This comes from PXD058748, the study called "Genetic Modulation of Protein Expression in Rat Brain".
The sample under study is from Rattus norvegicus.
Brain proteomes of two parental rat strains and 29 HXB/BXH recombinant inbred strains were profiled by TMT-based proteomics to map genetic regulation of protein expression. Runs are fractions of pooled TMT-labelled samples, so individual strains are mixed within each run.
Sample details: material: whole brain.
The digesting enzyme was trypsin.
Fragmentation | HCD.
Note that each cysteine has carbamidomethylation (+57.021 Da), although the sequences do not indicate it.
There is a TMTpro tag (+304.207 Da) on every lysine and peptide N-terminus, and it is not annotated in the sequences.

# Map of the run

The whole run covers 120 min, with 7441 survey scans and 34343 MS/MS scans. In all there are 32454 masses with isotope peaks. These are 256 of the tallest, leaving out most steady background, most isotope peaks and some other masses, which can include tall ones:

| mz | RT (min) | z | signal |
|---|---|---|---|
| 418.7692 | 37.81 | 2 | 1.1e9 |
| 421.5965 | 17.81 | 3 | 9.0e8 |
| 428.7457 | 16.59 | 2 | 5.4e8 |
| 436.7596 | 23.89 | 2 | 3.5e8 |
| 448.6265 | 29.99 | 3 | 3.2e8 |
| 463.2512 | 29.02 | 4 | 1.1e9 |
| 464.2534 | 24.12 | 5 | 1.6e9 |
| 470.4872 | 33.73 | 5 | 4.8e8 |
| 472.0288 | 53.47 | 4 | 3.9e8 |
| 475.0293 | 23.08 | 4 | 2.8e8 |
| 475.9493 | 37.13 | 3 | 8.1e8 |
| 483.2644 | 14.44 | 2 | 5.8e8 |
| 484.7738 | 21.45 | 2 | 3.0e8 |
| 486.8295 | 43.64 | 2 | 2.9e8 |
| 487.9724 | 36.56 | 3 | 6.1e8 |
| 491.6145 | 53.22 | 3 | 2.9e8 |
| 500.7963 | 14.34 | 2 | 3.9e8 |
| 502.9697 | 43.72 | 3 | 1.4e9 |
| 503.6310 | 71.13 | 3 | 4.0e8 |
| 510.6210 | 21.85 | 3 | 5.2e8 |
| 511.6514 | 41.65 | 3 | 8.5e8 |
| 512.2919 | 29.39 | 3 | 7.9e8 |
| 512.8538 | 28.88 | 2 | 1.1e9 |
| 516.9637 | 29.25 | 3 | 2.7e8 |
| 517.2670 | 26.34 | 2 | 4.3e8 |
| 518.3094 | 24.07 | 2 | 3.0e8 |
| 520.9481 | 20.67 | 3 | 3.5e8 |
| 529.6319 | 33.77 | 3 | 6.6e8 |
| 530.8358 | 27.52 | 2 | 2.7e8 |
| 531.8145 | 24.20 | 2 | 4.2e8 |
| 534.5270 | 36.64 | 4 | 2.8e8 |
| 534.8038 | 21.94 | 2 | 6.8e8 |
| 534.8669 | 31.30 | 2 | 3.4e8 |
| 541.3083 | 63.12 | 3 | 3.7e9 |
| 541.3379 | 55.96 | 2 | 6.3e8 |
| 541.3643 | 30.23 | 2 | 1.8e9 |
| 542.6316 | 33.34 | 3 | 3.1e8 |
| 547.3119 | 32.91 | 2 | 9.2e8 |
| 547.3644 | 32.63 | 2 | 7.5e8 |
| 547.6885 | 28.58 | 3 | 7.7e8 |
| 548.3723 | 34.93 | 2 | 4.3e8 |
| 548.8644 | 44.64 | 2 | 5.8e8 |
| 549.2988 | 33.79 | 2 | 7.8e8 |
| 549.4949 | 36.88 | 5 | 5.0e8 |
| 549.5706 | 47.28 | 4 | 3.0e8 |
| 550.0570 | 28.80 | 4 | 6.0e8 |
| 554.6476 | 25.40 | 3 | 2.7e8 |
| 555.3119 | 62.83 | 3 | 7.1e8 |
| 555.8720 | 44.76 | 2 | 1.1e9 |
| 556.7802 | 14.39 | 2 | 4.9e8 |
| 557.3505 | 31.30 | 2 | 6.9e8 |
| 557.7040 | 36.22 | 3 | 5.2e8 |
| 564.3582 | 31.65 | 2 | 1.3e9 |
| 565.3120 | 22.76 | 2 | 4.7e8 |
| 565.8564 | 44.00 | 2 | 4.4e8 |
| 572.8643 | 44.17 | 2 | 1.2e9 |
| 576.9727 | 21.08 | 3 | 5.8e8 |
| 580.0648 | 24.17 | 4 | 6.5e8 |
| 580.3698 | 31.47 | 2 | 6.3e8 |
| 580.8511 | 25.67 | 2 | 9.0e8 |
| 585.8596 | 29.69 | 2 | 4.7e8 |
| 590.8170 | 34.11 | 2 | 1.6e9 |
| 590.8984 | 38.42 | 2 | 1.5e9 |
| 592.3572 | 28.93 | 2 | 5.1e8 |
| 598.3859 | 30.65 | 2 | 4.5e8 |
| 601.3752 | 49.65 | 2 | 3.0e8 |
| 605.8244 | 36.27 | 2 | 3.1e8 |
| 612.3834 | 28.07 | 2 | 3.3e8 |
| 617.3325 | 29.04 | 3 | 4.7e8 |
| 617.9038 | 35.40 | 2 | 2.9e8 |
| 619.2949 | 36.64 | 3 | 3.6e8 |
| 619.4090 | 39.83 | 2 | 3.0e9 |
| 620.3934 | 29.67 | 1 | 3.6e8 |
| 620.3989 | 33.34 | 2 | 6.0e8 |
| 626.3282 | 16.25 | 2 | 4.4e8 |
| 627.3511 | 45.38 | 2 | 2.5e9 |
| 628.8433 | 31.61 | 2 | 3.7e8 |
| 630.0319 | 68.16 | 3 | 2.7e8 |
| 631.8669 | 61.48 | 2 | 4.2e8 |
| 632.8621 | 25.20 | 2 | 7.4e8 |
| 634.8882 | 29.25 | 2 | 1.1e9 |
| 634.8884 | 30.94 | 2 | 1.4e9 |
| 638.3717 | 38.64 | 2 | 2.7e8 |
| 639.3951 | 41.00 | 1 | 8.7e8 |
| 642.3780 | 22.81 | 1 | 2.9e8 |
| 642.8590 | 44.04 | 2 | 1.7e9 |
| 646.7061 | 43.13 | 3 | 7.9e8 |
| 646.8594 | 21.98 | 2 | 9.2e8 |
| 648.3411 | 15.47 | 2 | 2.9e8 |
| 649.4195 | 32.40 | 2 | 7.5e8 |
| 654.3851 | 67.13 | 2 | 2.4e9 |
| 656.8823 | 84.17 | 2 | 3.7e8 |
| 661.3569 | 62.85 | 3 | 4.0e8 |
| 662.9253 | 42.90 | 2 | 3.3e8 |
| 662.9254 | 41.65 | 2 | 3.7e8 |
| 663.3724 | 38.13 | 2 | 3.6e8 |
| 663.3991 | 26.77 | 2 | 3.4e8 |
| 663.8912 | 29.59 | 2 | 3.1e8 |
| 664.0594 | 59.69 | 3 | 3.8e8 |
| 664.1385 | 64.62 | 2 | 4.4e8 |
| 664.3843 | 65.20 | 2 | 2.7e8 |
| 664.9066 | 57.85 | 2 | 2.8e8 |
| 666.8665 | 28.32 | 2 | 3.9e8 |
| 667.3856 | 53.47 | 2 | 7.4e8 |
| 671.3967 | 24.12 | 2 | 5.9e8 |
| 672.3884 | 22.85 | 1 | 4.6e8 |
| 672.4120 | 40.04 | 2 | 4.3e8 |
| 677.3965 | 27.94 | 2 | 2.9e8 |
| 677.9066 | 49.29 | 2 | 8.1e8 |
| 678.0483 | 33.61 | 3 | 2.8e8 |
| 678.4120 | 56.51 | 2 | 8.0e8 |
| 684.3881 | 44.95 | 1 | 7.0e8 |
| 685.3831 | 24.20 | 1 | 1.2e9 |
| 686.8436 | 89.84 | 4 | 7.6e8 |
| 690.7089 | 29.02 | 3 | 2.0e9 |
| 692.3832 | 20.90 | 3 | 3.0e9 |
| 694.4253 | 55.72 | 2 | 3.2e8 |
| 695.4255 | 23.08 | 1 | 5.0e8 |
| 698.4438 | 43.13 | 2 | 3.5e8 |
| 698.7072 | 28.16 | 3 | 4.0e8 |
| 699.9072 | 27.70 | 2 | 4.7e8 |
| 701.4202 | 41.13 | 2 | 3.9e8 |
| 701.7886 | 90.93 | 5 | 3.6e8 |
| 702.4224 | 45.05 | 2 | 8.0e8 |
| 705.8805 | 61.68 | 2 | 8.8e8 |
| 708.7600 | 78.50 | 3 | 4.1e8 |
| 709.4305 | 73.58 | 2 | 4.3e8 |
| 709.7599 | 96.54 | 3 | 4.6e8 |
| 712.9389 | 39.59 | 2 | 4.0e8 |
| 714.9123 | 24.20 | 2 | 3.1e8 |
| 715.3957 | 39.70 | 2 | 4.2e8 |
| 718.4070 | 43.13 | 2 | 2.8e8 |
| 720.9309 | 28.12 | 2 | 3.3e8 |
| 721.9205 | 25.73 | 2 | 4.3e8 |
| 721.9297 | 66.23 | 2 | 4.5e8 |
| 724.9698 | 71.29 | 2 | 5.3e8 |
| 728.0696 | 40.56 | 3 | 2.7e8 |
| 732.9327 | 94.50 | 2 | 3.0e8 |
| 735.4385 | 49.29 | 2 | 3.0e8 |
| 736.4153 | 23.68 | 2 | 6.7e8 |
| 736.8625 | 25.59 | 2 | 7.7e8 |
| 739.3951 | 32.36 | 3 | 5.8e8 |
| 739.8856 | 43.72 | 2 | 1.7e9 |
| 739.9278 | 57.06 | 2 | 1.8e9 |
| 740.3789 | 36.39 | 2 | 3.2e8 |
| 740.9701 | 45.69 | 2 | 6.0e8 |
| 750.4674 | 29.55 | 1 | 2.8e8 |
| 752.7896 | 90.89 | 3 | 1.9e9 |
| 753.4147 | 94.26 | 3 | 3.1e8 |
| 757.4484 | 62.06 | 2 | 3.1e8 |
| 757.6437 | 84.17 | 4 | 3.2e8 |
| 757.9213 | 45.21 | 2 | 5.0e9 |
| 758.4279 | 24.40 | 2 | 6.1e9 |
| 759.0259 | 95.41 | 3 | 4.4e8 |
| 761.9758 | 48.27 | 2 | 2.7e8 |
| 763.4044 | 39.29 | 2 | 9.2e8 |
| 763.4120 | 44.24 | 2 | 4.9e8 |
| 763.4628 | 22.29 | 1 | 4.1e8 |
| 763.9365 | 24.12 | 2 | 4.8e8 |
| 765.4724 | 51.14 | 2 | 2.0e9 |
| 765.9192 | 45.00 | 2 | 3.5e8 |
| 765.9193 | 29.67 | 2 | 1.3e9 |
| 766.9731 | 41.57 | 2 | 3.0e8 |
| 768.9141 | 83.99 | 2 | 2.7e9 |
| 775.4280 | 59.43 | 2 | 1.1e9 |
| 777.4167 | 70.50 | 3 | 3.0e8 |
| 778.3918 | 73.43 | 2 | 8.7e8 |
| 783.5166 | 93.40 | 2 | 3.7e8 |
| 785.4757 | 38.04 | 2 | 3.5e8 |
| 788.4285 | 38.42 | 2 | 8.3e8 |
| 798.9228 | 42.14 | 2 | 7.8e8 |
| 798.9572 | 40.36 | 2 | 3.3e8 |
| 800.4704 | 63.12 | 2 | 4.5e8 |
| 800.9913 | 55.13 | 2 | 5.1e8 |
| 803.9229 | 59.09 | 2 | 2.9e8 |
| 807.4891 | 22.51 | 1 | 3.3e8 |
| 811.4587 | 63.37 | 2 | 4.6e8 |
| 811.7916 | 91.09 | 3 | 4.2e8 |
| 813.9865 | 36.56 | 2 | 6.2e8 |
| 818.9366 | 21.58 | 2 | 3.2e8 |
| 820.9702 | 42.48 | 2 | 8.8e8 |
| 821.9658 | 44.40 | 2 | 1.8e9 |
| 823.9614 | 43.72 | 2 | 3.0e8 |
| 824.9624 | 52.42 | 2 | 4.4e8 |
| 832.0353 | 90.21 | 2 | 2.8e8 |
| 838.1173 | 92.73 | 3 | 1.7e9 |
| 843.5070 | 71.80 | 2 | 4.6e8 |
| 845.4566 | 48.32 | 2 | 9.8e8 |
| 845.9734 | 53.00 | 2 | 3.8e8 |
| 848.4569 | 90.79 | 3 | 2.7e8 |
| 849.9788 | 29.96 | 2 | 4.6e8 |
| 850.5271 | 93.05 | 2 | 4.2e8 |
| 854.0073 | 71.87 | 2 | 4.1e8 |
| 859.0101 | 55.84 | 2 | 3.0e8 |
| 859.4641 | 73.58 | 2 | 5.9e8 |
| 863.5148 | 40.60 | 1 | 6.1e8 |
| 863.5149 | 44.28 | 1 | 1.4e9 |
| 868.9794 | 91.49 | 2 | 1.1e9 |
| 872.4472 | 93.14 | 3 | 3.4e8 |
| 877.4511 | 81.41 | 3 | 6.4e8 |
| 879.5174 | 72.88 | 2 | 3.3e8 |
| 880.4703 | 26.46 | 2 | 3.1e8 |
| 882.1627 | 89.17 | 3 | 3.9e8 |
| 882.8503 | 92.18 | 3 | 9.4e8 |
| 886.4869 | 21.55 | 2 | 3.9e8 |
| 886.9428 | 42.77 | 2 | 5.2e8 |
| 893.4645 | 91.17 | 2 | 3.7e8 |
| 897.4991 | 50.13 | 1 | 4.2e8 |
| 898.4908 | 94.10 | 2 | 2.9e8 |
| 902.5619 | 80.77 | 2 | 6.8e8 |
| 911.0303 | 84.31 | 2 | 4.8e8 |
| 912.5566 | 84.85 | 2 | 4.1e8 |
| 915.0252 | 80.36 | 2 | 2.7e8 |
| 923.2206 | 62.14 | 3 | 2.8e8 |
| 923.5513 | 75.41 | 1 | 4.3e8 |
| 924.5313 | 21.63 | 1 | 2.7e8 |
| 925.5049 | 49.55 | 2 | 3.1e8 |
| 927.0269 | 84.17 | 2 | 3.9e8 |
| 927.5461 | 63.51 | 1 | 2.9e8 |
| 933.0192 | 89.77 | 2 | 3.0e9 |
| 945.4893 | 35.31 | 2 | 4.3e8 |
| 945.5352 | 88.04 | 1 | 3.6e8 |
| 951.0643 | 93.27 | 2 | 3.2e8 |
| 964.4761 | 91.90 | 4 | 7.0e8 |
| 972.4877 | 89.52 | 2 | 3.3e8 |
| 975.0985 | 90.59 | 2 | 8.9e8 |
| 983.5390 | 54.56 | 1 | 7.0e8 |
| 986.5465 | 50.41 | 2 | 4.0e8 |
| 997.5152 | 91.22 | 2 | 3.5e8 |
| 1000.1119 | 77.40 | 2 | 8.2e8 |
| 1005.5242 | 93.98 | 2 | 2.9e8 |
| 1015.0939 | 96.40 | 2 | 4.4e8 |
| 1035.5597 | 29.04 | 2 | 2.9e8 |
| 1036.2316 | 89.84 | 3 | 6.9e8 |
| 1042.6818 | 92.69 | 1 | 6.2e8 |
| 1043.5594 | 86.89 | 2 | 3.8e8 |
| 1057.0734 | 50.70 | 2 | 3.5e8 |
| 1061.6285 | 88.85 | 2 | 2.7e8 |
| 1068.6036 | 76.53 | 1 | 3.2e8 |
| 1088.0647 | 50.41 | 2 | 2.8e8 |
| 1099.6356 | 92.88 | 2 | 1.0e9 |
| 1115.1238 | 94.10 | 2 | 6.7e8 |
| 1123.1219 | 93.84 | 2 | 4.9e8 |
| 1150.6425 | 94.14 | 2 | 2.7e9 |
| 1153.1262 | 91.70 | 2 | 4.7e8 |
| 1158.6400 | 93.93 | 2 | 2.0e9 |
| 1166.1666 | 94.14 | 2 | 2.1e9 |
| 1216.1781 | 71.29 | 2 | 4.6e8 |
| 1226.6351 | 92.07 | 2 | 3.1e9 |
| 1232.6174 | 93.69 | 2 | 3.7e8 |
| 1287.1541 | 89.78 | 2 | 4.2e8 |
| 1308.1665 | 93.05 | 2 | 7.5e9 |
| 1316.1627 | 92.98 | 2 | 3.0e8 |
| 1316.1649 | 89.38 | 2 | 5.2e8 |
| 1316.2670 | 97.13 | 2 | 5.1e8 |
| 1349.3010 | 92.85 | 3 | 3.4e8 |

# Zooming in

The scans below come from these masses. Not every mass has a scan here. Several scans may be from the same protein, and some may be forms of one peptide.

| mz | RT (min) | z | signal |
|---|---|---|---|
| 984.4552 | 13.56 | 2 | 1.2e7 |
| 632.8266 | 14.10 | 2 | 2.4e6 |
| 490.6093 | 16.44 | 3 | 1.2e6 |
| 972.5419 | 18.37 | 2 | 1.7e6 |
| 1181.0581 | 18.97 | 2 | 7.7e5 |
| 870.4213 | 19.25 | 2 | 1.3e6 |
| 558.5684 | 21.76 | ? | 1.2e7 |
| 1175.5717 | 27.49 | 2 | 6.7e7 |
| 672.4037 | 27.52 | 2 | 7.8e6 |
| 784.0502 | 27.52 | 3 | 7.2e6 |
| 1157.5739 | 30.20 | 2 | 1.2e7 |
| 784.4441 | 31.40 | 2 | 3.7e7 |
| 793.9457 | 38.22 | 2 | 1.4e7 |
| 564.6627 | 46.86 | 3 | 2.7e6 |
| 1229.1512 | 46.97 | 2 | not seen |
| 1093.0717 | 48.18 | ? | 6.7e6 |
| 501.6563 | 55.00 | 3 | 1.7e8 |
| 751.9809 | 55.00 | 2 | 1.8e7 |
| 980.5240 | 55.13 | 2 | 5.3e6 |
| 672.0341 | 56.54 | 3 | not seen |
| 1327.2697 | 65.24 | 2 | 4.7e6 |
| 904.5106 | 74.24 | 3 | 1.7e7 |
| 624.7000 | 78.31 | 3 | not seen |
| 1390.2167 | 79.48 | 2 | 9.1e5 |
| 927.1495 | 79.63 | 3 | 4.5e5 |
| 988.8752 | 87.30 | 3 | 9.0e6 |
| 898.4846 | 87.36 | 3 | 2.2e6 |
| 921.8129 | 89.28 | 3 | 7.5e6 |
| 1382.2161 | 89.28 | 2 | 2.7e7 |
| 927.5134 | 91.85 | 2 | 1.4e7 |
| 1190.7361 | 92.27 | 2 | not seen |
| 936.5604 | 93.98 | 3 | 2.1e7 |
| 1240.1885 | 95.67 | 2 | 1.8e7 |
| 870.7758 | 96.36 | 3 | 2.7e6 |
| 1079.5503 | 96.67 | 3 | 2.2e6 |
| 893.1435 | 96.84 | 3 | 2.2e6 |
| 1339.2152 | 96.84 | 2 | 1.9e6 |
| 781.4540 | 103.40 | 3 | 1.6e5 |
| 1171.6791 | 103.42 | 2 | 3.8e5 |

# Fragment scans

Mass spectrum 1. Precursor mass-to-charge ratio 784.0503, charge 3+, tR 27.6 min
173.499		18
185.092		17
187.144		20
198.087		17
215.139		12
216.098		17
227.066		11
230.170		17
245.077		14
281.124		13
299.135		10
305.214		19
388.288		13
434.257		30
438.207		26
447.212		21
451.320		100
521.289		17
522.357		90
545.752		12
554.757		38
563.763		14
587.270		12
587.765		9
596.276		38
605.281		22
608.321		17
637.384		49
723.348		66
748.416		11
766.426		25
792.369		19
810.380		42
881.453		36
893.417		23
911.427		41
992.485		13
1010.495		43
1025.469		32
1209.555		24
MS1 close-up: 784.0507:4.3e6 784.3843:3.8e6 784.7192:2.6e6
Candidate sequences:
1) ESSDSTNTTIEDEDAK	confident
From: calcium/calmodulin-dependent protein kinase (Camk2b, A6IKR9)
Interpreted peaks:
y1 451.320
y2 522.357
y3 637.384
y4 766.426
y5 881.453
y6 1010.495
b1 434.257
b2 521.289
b3 608.321
b4 723.348
b5 810.380
b6 911.427
b7 1025.469
y4-18 748.416
y6-18 992.485
b5-18 792.369
b6-18 893.417
b9-18 1209.555
int. TI-28 187.144
int. TN-18 198.087
int. TI 215.139
int. TN 216.098
int. ED-18 227.066
int. ED 245.077
cleaved tag 305.214

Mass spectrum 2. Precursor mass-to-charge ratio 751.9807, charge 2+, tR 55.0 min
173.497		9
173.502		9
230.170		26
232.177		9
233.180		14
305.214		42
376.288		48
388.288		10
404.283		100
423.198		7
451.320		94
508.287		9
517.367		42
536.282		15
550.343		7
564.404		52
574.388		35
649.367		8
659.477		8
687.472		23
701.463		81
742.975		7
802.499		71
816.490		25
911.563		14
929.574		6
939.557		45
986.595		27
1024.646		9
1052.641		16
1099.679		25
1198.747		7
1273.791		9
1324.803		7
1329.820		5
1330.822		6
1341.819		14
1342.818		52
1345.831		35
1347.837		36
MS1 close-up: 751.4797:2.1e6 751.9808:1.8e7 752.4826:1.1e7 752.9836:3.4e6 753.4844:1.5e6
Candidate sequences:
1) VIGIDHIK	confident
From: Protein-L-isoaspartate(D-aspartate) O-methyltransferase (Pcmt1, P22062)
Interpreted peaks:
y1 451.320
y2 564.404
y3 701.463
y4 816.490
y5 929.574
y6 986.595
y7 1099.679
y7^2+ 550.343
b1 404.283
b2 517.367
b3 574.388
b4 687.472
b5 802.499
b6 939.557
b7 1052.641
y5-18 911.563
a1 376.288
a4 659.477
a7 1024.646
prec-18^2+ 742.975
int. GIDH 423.198
cleaved tag 305.214

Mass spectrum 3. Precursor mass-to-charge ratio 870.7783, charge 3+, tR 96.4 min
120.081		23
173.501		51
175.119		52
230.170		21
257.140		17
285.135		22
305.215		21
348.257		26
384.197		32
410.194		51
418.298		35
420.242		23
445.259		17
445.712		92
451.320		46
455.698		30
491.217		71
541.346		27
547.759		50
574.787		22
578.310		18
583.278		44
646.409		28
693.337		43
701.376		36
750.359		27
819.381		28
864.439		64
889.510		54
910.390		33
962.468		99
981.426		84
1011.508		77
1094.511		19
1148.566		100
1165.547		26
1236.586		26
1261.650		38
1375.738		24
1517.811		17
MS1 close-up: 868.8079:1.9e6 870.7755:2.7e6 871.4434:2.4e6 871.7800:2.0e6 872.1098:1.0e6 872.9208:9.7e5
Candidate sequences:
1) DGTDGCALAALIHFYCPAVVR	confident
From: Calmodulin-regulated spectrin-associated protein 2 (Camsap2, D4AEC2)
Interpreted peaks:
y1 175.119
y5 541.346
y6 701.376
y7 864.439
y8 1011.508
y9 1148.566
y9^2+ 574.787
y10 1261.650
b1 420.242
b3 578.310
b4 693.337
b5 750.359
b6 910.390
b7 981.426
b8 1094.511
b9 1165.547
b10 1236.586
int. HF-28 257.140
int. HF 285.135
Imm-F 120.081
cleaved tag 305.215

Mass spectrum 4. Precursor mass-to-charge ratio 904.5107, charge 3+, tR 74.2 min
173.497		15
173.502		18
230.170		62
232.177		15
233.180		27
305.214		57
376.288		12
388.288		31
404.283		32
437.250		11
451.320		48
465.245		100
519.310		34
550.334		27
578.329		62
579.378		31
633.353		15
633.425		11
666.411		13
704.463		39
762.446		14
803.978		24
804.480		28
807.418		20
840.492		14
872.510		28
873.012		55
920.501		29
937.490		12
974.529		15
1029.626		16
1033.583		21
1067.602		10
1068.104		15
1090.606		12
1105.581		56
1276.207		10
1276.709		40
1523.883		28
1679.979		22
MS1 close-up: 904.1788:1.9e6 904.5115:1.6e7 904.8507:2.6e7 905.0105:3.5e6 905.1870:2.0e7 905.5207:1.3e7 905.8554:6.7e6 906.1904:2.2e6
Candidate sequences:
1) CIPALDSLKPANEDQK	probable
From: 60 kDa heat shock protein, mitochondrial (Hspd1, P63039)
Interpreted peaks:
y1 451.320
y2 579.378
y5 937.490
y7 1105.581
y14^2+ 1067.602
b1 465.245
b2 578.329
b6 974.529
b9^2+ 803.978
a1 437.250
a2 550.334
int. SLK 633.425
cleaved tag 305.214
b9^2+ isotope 804.480
y14^2+ isotope 1068.104

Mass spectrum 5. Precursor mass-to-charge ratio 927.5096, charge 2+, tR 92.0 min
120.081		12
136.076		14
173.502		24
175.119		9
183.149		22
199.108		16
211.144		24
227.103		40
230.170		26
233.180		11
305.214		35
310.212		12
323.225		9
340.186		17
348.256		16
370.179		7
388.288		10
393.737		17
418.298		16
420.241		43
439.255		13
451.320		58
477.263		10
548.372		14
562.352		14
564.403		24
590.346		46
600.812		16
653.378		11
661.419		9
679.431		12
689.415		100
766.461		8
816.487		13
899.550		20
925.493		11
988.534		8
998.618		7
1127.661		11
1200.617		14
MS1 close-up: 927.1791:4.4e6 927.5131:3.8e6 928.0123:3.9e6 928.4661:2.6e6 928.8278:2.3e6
Candidate sequences:
1) LPPMSEELSDK	possible
2) GTSFLDYLSDK	unlikely
Different peptides fit this precursor.
Interpreted peaks (first sequence):
y1 451.320
y3 653.378
y4 766.461
b1 418.298
y5-18^2+ 439.255
cleaved tag 305.214

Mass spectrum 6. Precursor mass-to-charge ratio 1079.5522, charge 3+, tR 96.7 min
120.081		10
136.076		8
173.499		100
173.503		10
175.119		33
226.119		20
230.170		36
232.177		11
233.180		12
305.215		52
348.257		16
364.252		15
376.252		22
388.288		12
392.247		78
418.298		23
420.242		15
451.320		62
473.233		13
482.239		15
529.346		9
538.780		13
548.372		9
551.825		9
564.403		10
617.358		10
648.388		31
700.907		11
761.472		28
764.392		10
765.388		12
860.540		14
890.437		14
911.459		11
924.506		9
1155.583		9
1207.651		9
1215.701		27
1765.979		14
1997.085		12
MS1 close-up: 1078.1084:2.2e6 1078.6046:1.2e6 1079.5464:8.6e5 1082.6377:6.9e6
Candidate sequences:
1) ITEIVNQLNALSSLDEDHDDCVK	possible
From: EH domain binding protein 1 (Ehbp1, F1LVX2), if the peptide is right
Interpreted peaks:
y1 451.320
b1 418.298
b3 648.388
b4 761.472
b5 860.540
cleaved tag 305.215

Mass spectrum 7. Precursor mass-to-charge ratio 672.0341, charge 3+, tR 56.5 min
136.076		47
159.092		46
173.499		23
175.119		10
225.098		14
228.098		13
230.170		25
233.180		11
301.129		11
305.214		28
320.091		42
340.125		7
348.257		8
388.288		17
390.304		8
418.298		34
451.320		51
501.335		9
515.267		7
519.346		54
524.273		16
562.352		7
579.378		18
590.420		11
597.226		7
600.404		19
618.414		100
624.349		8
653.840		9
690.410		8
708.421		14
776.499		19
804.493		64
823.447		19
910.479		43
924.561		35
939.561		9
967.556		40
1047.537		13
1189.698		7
Candidate sequences:
1) LTVWYHSDEQK	confident
From: Extended synaptotagmin-1 (Esyt1, Q9Z1X1)
Interpreted peaks:
y1 451.320
y2 579.378
y3 708.421
y4 823.447
y5 910.479
y6 1047.537
y6^2+ 524.273
b1 418.298
b2 519.346
b3 618.414
b4 804.493
b5 967.556
b8^2+ 653.840
y2-17 562.352
y3-18 690.410
y6-18^2+ 515.267
b2-18 501.335
b3-18 600.404
a1 390.304
a3 590.420
a4 776.499
a5 939.561
int. HS 225.098
int. YH 301.129
int. HSD 340.125
Imm-Y 136.076
Imm-W 159.092
cleaved tag 305.214

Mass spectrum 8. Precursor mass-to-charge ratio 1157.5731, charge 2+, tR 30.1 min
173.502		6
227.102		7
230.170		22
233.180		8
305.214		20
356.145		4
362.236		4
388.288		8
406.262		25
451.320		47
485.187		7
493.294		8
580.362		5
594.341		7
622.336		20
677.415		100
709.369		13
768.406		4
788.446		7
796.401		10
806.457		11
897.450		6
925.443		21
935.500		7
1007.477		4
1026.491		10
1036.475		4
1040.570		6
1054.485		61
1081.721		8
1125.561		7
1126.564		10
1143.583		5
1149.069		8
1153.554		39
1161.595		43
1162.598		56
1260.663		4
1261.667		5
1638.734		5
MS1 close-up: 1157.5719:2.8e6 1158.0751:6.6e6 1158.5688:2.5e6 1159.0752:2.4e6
Candidate sequences:
1) TSESSEEVPEEEPEK	confident
From: Family with sequence similarity 169, member A (Fam169a, A0A8I6G2A6)
Interpreted peaks:
y1 451.320
y2 580.362
y3 677.415
y4 806.457
y5 935.500
y7 1161.595
y8 1260.663
b1 406.262
b2 493.294
b3 622.336
b4 709.369
b5 796.401
b6 925.443
b7 1054.485
b8 1153.554
y4-18 788.446
y7-18 1143.583
b7-18 1036.475
a3 594.341
a5 768.406
a6 897.450
a7 1026.491
a8 1125.561
prec-17^2+ 1149.069
int. PE 227.102
int. PEE 356.145
int. PEEE 485.187
cleaved tag 305.214
a8 isotope 1126.564
y7 isotope 1162.598
y8 isotope 1261.667

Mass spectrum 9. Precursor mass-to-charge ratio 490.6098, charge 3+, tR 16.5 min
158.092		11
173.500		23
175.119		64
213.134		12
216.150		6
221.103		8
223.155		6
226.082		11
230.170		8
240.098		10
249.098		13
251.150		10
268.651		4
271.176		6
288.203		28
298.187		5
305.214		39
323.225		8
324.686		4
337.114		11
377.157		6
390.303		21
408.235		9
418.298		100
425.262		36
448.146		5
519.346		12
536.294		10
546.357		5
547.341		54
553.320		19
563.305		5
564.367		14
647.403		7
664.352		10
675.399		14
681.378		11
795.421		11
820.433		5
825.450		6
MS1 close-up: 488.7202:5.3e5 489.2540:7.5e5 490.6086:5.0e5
Candidate sequences:
1) LEQNQQHLR	confident
From: Lys-63-specific deubiquitinase BRCC36 (Brcc3, B2RYM5)
Interpreted peaks:
y1 175.119
y2 288.203
y3 425.262
y3^2+ 213.134
y4 553.320
y5 681.378
y6 795.421
b1 418.298
b2 547.341
b3 675.399
y1-17 158.092
y2-17 271.176
y3-17 408.235
y4-17 536.294
y4-17^2+ 268.651
y5-17 664.352
a1 390.303
a2 519.346
a3 647.403
int. HL-28 223.155
int. HL 251.150
cleaved tag 305.214

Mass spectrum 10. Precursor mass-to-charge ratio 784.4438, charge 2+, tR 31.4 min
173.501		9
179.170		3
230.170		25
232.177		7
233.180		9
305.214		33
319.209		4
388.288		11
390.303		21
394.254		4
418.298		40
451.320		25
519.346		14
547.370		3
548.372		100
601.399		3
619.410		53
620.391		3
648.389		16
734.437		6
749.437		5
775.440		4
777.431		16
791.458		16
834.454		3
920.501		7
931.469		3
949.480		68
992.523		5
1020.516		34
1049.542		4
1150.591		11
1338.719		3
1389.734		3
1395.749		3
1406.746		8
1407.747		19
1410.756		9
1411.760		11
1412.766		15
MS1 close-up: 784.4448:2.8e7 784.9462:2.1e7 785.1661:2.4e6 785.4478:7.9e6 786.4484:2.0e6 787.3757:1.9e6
Candidate sequences:
1) LTEEGDAPK	confident
From: A-kinase anchor protein 12 (Akap12, Q5QD51)
Interpreted peaks:
y1 451.320
y2 548.372
y3 619.410
y4 734.437
y5 791.458
y6 920.501
y7 1049.542
y8 1150.591
b1 418.298
b2 519.346
b3 648.389
b4 777.431
b5 834.454
b6 949.480
b7 1020.516
y3-18 601.399
b6-18 931.469
a1 390.303
a3 620.391
a4 749.437
a7 992.523
prec-18^2+ 775.440
cleaved tag 305.214

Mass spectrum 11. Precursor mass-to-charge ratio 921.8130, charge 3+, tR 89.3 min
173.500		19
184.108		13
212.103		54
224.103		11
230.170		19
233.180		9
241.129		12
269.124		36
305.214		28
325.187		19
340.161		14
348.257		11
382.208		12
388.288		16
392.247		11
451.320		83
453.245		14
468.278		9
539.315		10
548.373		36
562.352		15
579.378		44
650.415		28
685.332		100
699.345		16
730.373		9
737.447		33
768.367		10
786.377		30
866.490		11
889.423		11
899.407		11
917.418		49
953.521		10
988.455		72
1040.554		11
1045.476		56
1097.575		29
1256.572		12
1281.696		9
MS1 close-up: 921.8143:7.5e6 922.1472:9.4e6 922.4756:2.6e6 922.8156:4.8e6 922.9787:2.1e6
Candidate sequences:
1) SFCSMAGPNLIAIGSSESAQK	confident
From: N(G),N(G)-dimethylarginine dimethylaminohydrolase 1 (Ddah1, O08557)
Interpreted peaks:
y1 451.320
y2 579.378
y3 650.415
y4 737.447
y5 866.490
y6 953.521
y7 1040.554
y8 1097.575
y10 1281.696
b1 392.247
b2 539.315
b3 699.345
b4 786.377
b5 917.418
b6 988.455
b7 1045.476
b9 1256.572
y2-17 562.352
b4-18 768.367
b5-18 899.407
a5 889.423
int. PN-28 184.108
int. PN 212.103
int. GPN 269.124
int. PNL 325.187
int. AGPN 340.161
int. GPNL 382.208
cleaved tag 305.214

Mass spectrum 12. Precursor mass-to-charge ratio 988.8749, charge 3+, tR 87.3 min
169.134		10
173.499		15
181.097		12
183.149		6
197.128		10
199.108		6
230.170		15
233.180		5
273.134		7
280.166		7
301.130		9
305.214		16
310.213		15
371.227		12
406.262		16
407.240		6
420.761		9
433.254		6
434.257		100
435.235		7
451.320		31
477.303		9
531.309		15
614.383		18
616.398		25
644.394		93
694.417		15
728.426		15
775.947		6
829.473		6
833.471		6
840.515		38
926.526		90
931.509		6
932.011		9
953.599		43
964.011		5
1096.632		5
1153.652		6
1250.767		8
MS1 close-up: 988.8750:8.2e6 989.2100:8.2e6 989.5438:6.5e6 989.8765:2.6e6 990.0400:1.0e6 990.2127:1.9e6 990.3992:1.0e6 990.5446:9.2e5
Candidate sequences:
1) EPIPVLPTVHYNM(+15.99)GGIPTNYK	confident
From: Succinate dehydrogenase [ubiquinone] flavoprotein subunit, mitochondrial (Sdha, Q920L2)
Interpreted peaks:
y1 451.320
y2 614.383
y3 728.426
y4 829.473
y5 926.526
y7 1096.632
y8 1153.652
b1 434.257
b2 531.309
b3 644.394
b5 840.515
b6 953.599
b9 1250.767
b10^2+ 694.417
b11^2+ 775.947
a1 406.262
a3 616.398
int. PV-28 169.134
int. PT-18 181.097
int. PV 197.128
int. PT 199.108
int. HY-28 273.134
int. HY 301.130
int. IPV 310.213
int. PTVH 435.235
cleaved tag 305.214

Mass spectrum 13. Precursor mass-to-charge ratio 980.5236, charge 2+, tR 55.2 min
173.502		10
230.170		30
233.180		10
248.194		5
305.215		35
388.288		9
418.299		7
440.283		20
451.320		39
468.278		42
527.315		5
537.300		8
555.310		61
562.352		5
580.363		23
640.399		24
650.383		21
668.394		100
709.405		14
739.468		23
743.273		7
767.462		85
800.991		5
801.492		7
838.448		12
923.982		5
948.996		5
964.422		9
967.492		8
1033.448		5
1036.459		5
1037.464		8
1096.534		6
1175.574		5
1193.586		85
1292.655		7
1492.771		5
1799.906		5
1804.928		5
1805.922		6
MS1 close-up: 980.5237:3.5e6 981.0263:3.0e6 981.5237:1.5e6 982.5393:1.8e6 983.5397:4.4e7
Candidate sequences:
1) YSLVPEEEEEK	confident
From: Zinc finger CCHC domain-containing protein 17 (Zcchc17, A6ISP0)
Interpreted peaks:
y1 451.320
y2 580.363
y3 709.405
y4 838.448
y5 967.492
y6 1096.534
y7 1193.586
y8 1292.655
y10 1492.771
b1 468.278
b2 555.310
b3 668.394
b4 767.462
y2-18 562.352
y7-18 1175.574
b2-18 537.300
b3-18 650.383
a1 440.283
a2 527.315
a3 640.399
a4 739.468
int. PEEEEE 743.273
cleaved tag 305.215

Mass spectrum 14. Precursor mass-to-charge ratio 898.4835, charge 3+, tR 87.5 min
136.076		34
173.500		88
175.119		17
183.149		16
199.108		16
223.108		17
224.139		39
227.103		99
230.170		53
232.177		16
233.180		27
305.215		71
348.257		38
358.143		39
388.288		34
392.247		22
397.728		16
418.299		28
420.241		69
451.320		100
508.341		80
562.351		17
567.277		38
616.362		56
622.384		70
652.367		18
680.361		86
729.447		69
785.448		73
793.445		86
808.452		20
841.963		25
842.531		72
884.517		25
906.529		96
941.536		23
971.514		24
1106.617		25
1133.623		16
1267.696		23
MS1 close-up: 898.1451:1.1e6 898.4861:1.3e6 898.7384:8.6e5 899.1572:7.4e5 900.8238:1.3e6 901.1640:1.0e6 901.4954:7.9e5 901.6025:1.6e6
Candidate sequences:
1) DM(+15.99)IILPEM(+15.99)VGSMVGVYNGK	possible
2) DM(+15.99)IILPEMVGSM(+15.99)VGVYNGK	possible
The fragments leave the site open.
From: Small ribosomal subunit protein uS19 (Rps15, P62845)
Interpreted peaks (first sequence):
y1 451.320
y2 508.341
y3 622.384
y4 785.448
y5 884.517
y6 941.536
b1 420.241
b2 567.277
b3 680.361
b4 793.445
b5 906.529
b3-64 616.362
b4-64 729.447
b5-64 842.531
a1 392.247
a3 652.367
int. PE-28 199.108
int. PE 227.103
Imm-Y 136.076
cleaved tag 305.215

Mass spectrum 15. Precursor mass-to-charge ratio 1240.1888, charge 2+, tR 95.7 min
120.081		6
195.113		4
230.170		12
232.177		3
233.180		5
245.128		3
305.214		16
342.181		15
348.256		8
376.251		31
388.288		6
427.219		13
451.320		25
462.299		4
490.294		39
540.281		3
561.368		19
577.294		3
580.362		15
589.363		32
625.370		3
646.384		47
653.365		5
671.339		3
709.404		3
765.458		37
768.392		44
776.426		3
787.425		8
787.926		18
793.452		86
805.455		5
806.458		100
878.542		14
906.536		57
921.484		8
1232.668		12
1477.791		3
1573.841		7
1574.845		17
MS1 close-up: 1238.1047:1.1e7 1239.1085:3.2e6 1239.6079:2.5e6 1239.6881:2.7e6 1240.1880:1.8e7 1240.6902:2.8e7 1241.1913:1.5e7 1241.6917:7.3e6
Candidate sequences:
1) ANVGFLPPFPTLDPEEK	confident
From: Afamin (Afm, P36953)
Interpreted peaks:
y1 451.320
y2 580.362
y3 709.404
y4 806.458
y5 921.484
y8 1232.668
y11 1573.841
y11^2+ 787.425
b1 376.251
b2 490.294
b3 589.363
b4 646.384
b5 793.452
b6 906.536
b5-17 776.426
a1 348.256
a2 462.299
a3 561.368
a5 765.458
a6 878.542
int. PP 195.113
int. PF 245.128
int. PPF 342.181
int. PTLD 427.219
int. PPFPT 540.281
int. PPFPTL 653.365
int. PFPTLD 671.339
Imm-F 120.081
cleaved tag 305.214

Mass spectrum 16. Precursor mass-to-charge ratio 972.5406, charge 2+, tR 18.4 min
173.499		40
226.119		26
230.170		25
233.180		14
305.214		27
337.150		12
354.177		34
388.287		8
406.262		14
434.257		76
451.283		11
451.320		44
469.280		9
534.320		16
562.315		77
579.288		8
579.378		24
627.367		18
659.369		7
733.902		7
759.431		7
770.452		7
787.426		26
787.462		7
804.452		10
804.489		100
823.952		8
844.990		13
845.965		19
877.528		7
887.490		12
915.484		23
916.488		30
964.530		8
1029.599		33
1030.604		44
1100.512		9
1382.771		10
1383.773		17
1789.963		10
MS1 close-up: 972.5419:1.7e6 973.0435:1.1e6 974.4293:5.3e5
Candidate sequences:
1) EQPQQPQPQQK	confident
From: RCG50655 (Tfcp2, A6KCK2)
Interpreted peaks:
y1 451.320
y2 579.378
y4 804.489
y6 1029.599
y9 1382.771
b1 434.257
b2 562.315
b3 659.369
b4 787.426
b5 915.484
y4-17 787.462
a1 406.262
a2 534.320
a4 759.431
a5 887.490
int. QP 226.119
int. QPQ 354.177
int. PQQPQ 579.288
cleaved tag 305.214

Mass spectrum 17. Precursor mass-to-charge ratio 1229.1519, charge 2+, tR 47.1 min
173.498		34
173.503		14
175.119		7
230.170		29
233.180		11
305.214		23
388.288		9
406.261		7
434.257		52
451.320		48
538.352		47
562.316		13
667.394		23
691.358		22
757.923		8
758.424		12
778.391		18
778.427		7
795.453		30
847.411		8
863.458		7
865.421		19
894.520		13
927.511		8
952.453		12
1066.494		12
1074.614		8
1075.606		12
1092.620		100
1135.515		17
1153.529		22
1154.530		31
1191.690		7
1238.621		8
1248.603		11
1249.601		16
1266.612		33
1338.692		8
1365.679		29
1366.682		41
Candidate sequences:
1) EQESSSGGSLVPTVQESK	confident
From: Protein disulfide-isomerase TMX3 (Tmx3, M0R402)
Interpreted peaks:
y1 451.320
y2 538.352
y3 667.394
y4 795.453
y5 894.520
y7 1092.620
y8 1191.690
b1 434.257
b2 562.316
b3 691.358
b4 778.391
b5 865.421
b6 952.453
b8 1066.494
b9 1153.529
b10 1266.612
b11 1365.679
y4-17 778.427
y7-18 1074.614
b5-18 847.411
b9-18 1135.515
b10-18 1248.603
a1 406.261
a10 1238.621
cleaved tag 305.214
b9 isotope 1154.530
b10-18 isotope 1249.601
b11 isotope 1366.682

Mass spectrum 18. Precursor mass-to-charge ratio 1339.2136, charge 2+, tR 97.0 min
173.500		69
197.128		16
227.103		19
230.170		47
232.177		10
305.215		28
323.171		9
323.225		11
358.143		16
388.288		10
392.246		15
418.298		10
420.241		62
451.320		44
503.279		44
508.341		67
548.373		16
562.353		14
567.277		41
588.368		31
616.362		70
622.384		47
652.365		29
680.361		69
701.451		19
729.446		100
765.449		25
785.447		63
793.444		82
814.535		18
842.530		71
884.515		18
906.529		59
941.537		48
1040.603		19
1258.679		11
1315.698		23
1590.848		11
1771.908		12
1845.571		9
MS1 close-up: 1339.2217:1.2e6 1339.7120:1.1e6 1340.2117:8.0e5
Candidate sequences:
1) DM(+15.99)IILPEMVGSMVGVYNGK	confident
From: Small ribosomal subunit protein uS19 (Rps15, P62845)
Interpreted peaks:
y1 451.320
y2 508.341
y3 622.384
y4 785.447
y5 884.515
y6 941.537
y7 1040.603
y9 1258.679
y10 1315.698
y14 1771.908
b1 420.241
b2 567.277
b3 680.361
b4 793.444
b5 906.529
b2-64 503.279
b3-64 616.362
b4-64 729.446
b5-64 842.530
a1 392.246
a3 652.365
a4 765.449
int. PE 227.103
int. PEM 358.143
cleaved tag 305.215

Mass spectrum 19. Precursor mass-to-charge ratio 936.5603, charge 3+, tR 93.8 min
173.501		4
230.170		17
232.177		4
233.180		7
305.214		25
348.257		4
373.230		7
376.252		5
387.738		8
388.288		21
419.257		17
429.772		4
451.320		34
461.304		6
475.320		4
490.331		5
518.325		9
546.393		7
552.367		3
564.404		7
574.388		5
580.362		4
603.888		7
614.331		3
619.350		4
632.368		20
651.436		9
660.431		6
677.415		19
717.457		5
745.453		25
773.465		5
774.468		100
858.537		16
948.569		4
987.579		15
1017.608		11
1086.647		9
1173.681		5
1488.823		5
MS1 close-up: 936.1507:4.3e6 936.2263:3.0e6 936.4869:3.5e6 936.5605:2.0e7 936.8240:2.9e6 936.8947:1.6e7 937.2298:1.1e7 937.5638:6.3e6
Candidate sequences:
1) NVNLIEVSLSDLKPPEK	confident
From: Calmodulin-regulated spectrin-associated protein 2 (Camsap2, D4AEC2)
Interpreted peaks:
y1 451.320
y2 580.362
y3 677.415
y4 774.468
y4^2+ 387.738
y5^2+ 603.888
y6^2+ 660.431
b1 419.257
b2 518.325
b3 632.368
b4 745.453
b5 858.537
b6 987.579
b7 1086.647
b8 1173.681
b11 1488.823
b13^2+ 1017.608
a2 490.331
a4 717.457
int. LK 546.393
cleaved tag 305.214

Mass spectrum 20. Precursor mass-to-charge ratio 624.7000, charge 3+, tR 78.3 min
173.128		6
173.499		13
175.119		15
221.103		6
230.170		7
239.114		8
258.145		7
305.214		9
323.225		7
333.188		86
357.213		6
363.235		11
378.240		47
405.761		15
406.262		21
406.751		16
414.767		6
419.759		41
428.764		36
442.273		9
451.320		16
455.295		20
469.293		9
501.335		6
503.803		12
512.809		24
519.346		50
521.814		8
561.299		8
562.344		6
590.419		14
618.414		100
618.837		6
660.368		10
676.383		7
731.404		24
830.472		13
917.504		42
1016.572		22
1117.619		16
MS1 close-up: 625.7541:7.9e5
Candidate sequences:
1) TLVHTVSVAVIDGTR	confident
From: A-kinase anchor protein 12 (Akap12, Q5QD51)
Interpreted peaks:
y1 175.119
y3 333.188
y5 561.299
y6 660.368
y7 731.404
y8 830.472
y9 917.504
y10 1016.572
y11 1117.619
b1 406.262
b2 519.346
b3 618.414
b4^2+ 378.240
b5^2+ 428.764
b7^2+ 521.814
y12-18^2+ 618.837
b2-18 501.335
b5-18^2+ 419.759
b6-18^2+ 469.293
b7-18^2+ 512.809
b8-18^2+ 562.344
a3 590.419
int. HT-18 221.103
int. HT 239.114
int. SVA 258.145
int. VSVA 357.213
cleaved tag 305.214

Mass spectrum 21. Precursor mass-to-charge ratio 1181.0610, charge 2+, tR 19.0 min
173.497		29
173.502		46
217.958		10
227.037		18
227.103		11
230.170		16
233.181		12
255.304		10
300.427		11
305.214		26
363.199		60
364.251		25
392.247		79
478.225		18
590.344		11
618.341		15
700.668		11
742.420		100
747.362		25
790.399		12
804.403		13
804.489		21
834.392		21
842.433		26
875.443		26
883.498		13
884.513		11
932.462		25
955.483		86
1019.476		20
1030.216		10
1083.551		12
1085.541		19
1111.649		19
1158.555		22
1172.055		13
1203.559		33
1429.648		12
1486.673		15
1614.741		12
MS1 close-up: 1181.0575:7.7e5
Candidate sequences:
1) SPEEGAGPEPSGQSPATDSTR	confident
From: Extended synaptotagmin-1 (Esyt1, Q9Z1X1)
Interpreted peaks:
y3 363.199
y4 478.225
y7 747.362
y8 834.392
y10 1019.476
y12 1203.559
y14 1429.648
y15 1486.673
b1 392.247
b3 618.341
b5 804.403
b6 875.443
b7 932.462
b9 1158.555
b14 1614.741
a1 364.251
a3 590.344
prec-18^2+ 1172.055
int. PE 227.103
cleaved tag 305.214

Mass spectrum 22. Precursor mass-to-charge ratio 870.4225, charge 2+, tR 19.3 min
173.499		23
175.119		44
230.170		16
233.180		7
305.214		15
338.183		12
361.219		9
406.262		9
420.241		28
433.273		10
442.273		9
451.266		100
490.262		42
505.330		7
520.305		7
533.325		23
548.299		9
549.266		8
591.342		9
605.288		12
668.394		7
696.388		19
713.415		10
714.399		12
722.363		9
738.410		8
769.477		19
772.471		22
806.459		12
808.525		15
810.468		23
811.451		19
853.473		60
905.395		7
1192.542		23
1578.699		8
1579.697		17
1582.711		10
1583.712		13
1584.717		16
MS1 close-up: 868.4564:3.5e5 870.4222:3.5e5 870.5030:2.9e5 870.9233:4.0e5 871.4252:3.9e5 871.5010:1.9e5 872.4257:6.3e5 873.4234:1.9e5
Candidate sequences:
1) QDSSIGNEDESVR	confident
From: Gem-associated protein 5 (Gemin5, D3ZGD0)
Interpreted peaks:
y1 175.119
y3 361.219
y4 490.262
y5 605.288
y8 905.395
y11 1192.542
b1 433.273
b2 548.299
b4 722.363
a2 520.305
cleaved tag 305.214

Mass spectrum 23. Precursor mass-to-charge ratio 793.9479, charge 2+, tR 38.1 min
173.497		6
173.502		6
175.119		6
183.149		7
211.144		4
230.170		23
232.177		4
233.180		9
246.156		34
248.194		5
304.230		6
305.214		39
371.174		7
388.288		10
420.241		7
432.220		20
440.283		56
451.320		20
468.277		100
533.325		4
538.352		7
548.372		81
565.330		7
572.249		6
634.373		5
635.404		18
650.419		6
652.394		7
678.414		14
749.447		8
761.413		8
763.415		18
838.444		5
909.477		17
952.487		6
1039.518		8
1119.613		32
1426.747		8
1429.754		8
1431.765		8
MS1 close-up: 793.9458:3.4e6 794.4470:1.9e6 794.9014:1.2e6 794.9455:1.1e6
Candidate sequences:
1) YPICNSPK	confident
From: Receptor-type tyrosine-protein phosphatase zeta (Ptprz1, Q62656)
Interpreted peaks:
y1 451.320
y2 548.372
y3 635.404
y4 749.447
y5 909.477
y7 1119.613
b1 468.277
b2 565.330
b3 678.414
b4 838.444
b5 952.487
b6 1039.518
a1 440.283
a3 650.419
int. PI-28 183.149
int. PI 211.144
int. PIC 371.174
int. PICNS 572.249
cleaved tag 305.214

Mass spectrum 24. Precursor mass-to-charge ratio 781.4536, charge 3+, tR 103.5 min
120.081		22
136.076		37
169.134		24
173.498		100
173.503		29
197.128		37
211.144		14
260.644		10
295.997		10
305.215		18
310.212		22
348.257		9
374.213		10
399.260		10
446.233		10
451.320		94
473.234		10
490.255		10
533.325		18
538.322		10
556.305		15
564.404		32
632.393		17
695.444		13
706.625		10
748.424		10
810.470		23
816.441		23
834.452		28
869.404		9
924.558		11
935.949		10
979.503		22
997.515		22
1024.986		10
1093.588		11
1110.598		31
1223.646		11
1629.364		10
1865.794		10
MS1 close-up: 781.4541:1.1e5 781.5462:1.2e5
Candidate sequences:
1) EVVDSYLPVILDMIK	confident
From: Prosaposin (Psap, P10960)
Interpreted peaks:
y1 451.320
y2 564.404
y3 695.444
y4 810.470
b2 533.325
b3 632.393
b5 834.452
b6 997.515
b7 1110.598
b5-18 816.441
b6-18 979.503
int. PV-28 169.134
int. PV 197.128
int. LP 211.144
int. LPV 310.212
int. PVILD 538.322
Imm-Y 136.076
cleaved tag 305.215

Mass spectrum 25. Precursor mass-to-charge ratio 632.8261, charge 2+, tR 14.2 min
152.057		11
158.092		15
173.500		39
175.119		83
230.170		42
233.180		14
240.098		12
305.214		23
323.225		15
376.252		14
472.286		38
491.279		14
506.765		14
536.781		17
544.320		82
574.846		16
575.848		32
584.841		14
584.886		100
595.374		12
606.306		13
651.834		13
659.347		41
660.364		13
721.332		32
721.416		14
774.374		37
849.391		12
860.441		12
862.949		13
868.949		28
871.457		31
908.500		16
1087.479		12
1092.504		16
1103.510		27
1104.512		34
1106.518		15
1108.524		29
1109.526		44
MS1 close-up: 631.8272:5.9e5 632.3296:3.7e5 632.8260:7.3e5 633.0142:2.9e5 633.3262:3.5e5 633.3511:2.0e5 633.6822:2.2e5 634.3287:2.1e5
Candidate sequences:
1) ADDDQQIR	confident
From: Vitamin K-dependent protein Z (Proz_predicted, A6IWJ9)
Interpreted peaks:
y1 175.119
y4 544.320
y5 659.347
y6 774.374
b1 376.252
b2 491.279
b3 606.306
b4 721.332
b5 849.391
y1-17 158.092
cleaved tag 305.214

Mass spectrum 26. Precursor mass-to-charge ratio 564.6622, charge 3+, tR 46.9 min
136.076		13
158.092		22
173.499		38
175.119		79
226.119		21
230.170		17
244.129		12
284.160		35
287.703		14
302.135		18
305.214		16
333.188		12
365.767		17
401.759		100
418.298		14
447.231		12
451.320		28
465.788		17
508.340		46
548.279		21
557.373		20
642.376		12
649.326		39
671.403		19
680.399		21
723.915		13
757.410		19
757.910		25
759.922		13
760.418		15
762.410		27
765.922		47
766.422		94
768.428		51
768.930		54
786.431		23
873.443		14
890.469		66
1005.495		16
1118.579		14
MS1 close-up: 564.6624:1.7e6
Candidate sequences:
1) LRLDQLTTNSAR	confident
From: Glial fibrillary acidic protein (Gfap, P47819)
Interpreted peaks:
y1 175.119
y3 333.188
y4 447.231
y5 548.279
y6 649.326
y7 762.410
y8 890.469
y9 1005.495
y10 1118.579
b1 418.298
b2^2+ 287.703
b4^2+ 401.759
b5^2+ 465.788
b9^2+ 680.399
b10^2+ 723.915
y1-17 158.092
y8-17 873.443
b2-17 557.373
cleaved tag 305.214

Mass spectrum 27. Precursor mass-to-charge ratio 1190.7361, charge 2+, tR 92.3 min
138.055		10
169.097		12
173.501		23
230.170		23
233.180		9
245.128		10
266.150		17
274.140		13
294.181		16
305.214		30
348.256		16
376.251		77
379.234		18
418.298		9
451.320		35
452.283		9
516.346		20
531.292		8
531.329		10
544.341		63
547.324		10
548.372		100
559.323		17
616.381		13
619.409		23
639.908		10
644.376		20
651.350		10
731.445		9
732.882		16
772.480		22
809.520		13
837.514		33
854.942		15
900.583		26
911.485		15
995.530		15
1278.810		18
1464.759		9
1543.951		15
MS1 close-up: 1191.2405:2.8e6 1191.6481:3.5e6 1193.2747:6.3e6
Candidate sequences:
1) APAPPVPPAPPALPALAPK	probable
From: EH domain binding protein 1 (Ehbp1, F1LVX2)
Interpreted peaks:
y1 451.320
y2 548.372
y3 619.409
y6 900.583
y10 1278.810
y10^2+ 639.908
y13 1543.951
y13^2+ 772.480
b1 376.251
b3 544.341
b6 837.514
a1 348.256
a3 516.346
a6 809.520
int. PA 169.097
int. PAP 266.150
int. PPV 294.181
int. PPAL 379.234
int. PPAPPA 531.292
int. PAPPAL 547.324
int. PAPPVP 559.323
cleaved tag 305.214

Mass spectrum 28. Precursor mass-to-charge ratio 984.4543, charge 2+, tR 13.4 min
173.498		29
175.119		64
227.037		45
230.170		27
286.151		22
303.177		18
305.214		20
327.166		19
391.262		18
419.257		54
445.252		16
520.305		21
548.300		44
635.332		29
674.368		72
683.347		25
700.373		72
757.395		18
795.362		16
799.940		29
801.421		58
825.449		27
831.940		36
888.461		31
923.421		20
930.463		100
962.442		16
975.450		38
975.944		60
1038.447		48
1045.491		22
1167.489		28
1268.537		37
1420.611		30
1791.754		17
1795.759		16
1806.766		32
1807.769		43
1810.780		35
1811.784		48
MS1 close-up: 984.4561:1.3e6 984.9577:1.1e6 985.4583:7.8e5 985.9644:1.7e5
Candidate sequences:
1) NESCQDETPSAAAQR	confident
From: A-kinase anchor protein 12 (Akap12, Q5QD51)
Interpreted peaks:
y1 175.119
y2 303.177
y4 445.252
y7 700.373
y8 801.421
y9 930.463
y10 1045.491
y13 1420.611
b1 419.257
b2 548.300
b3 635.332
b4 795.362
b5 923.421
b6 1038.447
b7 1167.489
b8 1268.537
y2-17 286.151
y7-17 683.347
a1 391.262
a2 520.305
prec-18^2+ 975.450
prec-17^2+ 975.944
int. PSAA 327.166
cleaved tag 305.214

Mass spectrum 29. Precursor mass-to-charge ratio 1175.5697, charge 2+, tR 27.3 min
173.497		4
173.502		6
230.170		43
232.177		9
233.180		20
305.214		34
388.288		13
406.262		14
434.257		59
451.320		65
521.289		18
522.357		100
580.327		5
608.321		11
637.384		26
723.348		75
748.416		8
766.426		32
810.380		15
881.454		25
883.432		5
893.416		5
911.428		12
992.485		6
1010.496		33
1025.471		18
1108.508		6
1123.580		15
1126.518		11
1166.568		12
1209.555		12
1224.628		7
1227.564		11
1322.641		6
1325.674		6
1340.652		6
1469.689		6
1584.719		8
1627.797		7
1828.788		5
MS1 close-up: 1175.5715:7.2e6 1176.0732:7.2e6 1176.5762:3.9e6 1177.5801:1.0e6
Same neutral mass as scan 1, at another charge and at about the same time. The peaks in common include that scan's b6, b7, y1, y2, y3, y4, y5 and y6.
Candidate sequences:
1) ESSDSTNTTIEDEDAK	confident
From: calcium/calmodulin-dependent protein kinase (Camk2b, A6IKR9)
Interpreted peaks:
y1 451.320
y2 522.357
y3 637.384
y4 766.426
y5 881.454
y6 1010.496
y7 1123.580
y8 1224.628
y9 1325.674
y12 1627.797
b1 434.257
b2 521.289
b3 608.321
b4 723.348
b5 810.380
b6 911.428
b7 1025.471
b8 1126.518
b9 1227.564
b10 1340.652
b11 1469.689
b12 1584.719
b14 1828.788
y4-18 748.416
y6-18 992.485
b6-18 893.416
b8-18 1108.508
b9-18 1209.555
b10-18 1322.641
a1 406.262
a3 580.327
a6 883.432
prec-18^2+ 1166.568
cleaved tag 305.214

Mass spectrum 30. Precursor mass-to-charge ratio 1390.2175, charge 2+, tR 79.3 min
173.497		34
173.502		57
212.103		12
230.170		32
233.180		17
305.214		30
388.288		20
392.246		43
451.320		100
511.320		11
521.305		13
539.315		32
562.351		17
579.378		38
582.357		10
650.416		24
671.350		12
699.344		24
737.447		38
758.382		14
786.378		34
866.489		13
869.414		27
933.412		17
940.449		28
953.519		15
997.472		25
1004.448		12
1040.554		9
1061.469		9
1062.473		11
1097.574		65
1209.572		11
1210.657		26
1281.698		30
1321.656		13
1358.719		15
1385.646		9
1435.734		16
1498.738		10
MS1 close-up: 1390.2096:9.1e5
Relative to scan 11, the neutral mass is about 16.00 Da heavier. Shared peaks include scan 11's y2, y3, y4, y5, y6, y7, y8 and y10. Shifted by that mass: scan 11's b5 to 933.412, b6 to 1004.448, b7 to 1061.469.
Candidate sequences:
1) SFCSM(+15.99)AGPNLIAIGSSESAQK	confident
From: N(G),N(G)-dimethylarginine dimethylaminohydrolase 1 (Ddah1, O08557)
Interpreted peaks:
y1 451.320
y2 579.378
y3 650.416
y4 737.447
y5 866.489
y6 953.519
y7 1040.554
y8 1097.574
y9 1210.657
y10 1281.698
b1 392.246
b2 539.315
b3 699.344
b4 786.378
b5 933.412
b6 1004.448
b7 1061.469
b10 1385.646
b11 1498.738
y2-17 562.351
b2-18 521.305
b5-64 869.414
b6-64 940.449
b7-64 997.472
b10-64 1321.656
a2 511.320
a3 671.350
a4 758.382
int. PN 212.103
cleaved tag 305.214
b7 isotope 1062.473

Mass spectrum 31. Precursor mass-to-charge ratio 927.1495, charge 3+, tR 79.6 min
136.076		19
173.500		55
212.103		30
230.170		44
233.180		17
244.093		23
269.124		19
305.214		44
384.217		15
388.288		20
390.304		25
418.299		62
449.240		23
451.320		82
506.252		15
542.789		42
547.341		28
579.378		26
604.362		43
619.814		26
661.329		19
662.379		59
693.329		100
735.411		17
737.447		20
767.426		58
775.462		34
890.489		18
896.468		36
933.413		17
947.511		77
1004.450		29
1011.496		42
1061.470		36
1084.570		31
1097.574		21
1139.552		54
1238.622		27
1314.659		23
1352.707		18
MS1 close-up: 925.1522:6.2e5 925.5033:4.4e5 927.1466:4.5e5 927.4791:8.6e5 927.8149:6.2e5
Same neutral mass as scan 30, in a different charge state and at about the same time. Shared peaks include scan 30's b5, b6, b7, y1, y2, y4 and y8.
Candidate sequences:
1) SFCSM(+15.99)AGPNLIAIGSSESAQK	probable
From: N(G),N(G)-dimethylarginine dimethylaminohydrolase 1 (Ddah1, O08557)
Interpreted peaks:
y1 451.320
y2 579.378
y4 737.447
y8 1097.574
b5 933.413
b6 1004.450
b7 1061.470
cleaved tag 305.214

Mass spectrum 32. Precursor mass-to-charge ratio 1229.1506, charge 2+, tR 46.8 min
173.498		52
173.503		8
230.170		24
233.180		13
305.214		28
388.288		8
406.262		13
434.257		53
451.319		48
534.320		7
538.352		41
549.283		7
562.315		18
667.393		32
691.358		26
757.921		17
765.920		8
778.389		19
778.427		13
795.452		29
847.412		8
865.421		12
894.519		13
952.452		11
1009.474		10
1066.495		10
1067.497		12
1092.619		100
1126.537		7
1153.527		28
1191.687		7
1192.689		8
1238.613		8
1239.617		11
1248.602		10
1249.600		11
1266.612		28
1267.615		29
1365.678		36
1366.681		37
Same precursor as scan 17 and at about the same time. Shared peaks include scan 17's b11, y1, y2, y3, y4, y5, y7 and y8.
Candidate sequences:
1) EQESSSGGSLVPTVQESK	confident
From: Protein disulfide-isomerase TMX3 (Tmx3, M0R402)
Interpreted peaks:
y1 451.319
y2 538.352
y3 667.393
y4 795.452
y5 894.519
y7 1092.619
y8 1191.687
b1 434.257
b2 562.315
b3 691.358
b4 778.389
b5 865.421
b6 952.452
b7 1009.474
b8 1066.495
b9 1153.527
b10 1266.612
b11 1365.678
y4-17 778.427
b5-18 847.412
b10-18 1248.602
a1 406.262
a2 534.320
a10 1238.613
cleaved tag 305.214
b8 isotope 1067.497
y8 isotope 1192.689
a10 isotope 1239.617
b10-18 isotope 1249.600
b10 isotope 1267.615
b11 isotope 1366.681

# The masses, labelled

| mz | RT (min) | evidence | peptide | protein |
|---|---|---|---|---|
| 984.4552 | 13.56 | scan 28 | NESCQDETPSAAAQR | Akap12 |
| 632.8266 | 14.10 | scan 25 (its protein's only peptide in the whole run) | ADDDQQIR | Vitamin K-dependent protein Z (A6IWJ9) (rests on one peptide) |
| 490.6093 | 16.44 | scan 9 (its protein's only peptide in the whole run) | LEQNQQHLR | Brcc3 (rests on one peptide) |
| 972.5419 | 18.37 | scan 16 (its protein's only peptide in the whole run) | EQPQQPQPQQK | Tfcp2 (rests on one peptide) |
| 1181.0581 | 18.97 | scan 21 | SPEEGAGPEPSGQSPATDSTR | Esyt1 |
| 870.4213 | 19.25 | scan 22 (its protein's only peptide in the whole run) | QDSSIGNEDESVR | Gemin5 (rests on one peptide) |
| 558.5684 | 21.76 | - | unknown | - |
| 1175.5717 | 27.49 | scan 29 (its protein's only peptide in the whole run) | ESSDSTNTTIEDEDAK | Camk2b (rests on one peptide) |
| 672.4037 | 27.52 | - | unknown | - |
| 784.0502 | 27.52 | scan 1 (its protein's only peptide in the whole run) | ESSDSTNTTIEDEDAK | Camk2b (rests on one peptide) |
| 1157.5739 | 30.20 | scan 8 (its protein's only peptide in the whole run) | TSESSEEVPEEEPEK | Fam169a (rests on one peptide) |
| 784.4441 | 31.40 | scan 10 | LTEEGDAPK | Akap12 |
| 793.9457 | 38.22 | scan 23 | YPICNSPK | Ptprz1 |
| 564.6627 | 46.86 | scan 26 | LRLDQLTTNSAR | Gfap |
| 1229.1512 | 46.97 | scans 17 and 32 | EQESSSGGSLVPTVQESK | Tmx3 |
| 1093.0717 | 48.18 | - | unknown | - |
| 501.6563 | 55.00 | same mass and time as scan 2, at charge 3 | VIGIDHIK | Pcmt1 |
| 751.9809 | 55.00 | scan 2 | VIGIDHIK | Pcmt1 |
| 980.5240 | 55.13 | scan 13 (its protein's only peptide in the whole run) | YSLVPEEEEEK | Zcchc17 (rests on one peptide) |
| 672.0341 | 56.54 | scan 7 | LTVWYHSDEQK | Esyt1 |
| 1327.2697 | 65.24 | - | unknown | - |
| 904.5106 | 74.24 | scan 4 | CIPALDSLKPANEDQK | Hspd1 |
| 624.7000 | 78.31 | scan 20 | TLVHTVSVAVIDGTR | Akap12 |
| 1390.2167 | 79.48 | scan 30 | SFCSM(+15.99)AGPNLIAIGSSESAQK | Ddah1 |
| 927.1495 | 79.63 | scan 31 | SFCSM(+15.99)AGPNLIAIGSSESAQK | Ddah1 |
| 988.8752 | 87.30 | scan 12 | EPIPVLPTVHYNM(+15.99)GGIPTNYK | Sdha |
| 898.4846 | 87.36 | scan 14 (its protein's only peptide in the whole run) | DM(+15.99)IILPEM(+15.99)VGSMVGVYNGK (site uncertain) | Rps15 (rests on one peptide) |
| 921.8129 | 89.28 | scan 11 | SFCSMAGPNLIAIGSSESAQK | Ddah1 |
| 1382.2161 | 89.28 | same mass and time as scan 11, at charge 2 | SFCSMAGPNLIAIGSSESAQK | Ddah1 |
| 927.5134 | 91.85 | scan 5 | LPPMSEELSDK (only a guess) | - |
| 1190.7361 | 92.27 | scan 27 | APAPPVPPAPPALPALAPK | Ehbp1 |
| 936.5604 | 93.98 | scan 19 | NVNLIEVSLSDLKPPEK | Camsap2 |
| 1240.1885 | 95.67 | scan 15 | ANVGFLPPFPTLDPEEK | Afm |
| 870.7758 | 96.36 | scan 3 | DGTDGCALAALIHFYCPAVVR | Camsap2 |
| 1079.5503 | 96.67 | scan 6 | ITEIVNQLNALSSLDEDHDDCVK (uncertain) | Ehbp1, if the peptide is right |
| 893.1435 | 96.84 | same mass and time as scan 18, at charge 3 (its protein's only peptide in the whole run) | DM(+15.99)IILPEMVGSMVGVYNGK | Rps15 (rests on one peptide) |
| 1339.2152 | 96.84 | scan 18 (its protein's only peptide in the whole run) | DM(+15.99)IILPEMVGSMVGVYNGK | Rps15 (rests on one peptide) |
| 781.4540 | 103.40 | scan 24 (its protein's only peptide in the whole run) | EVVDSYLPVILDMIK | Psap (rests on one peptide) |
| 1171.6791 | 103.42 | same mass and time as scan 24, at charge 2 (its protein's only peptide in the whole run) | EVVDSYLPVILDMIK | Psap (rests on one peptide) |

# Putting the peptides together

- Scans 3 and 19: 2 peptides of Calmodulin-regulated spectrin-associated protein 2 (Camsap2, D4AEC2). These scans cover residues 251-271 and 1101-1117 of its 1470 residues.
- Scans 7 and 21: 2 peptides of Extended synaptotagmin-1 (Esyt1, Q9Z1X1). These scans cover residues 4-24 and 961-971 of its 1088 residues.
- Scans 10, 20 and 28: 3 peptides of A-kinase anchor protein 12 (Akap12, Q5QD51). These scans cover residues 867-881, 1553-1567 and 1645-1653 of its 1687 residues.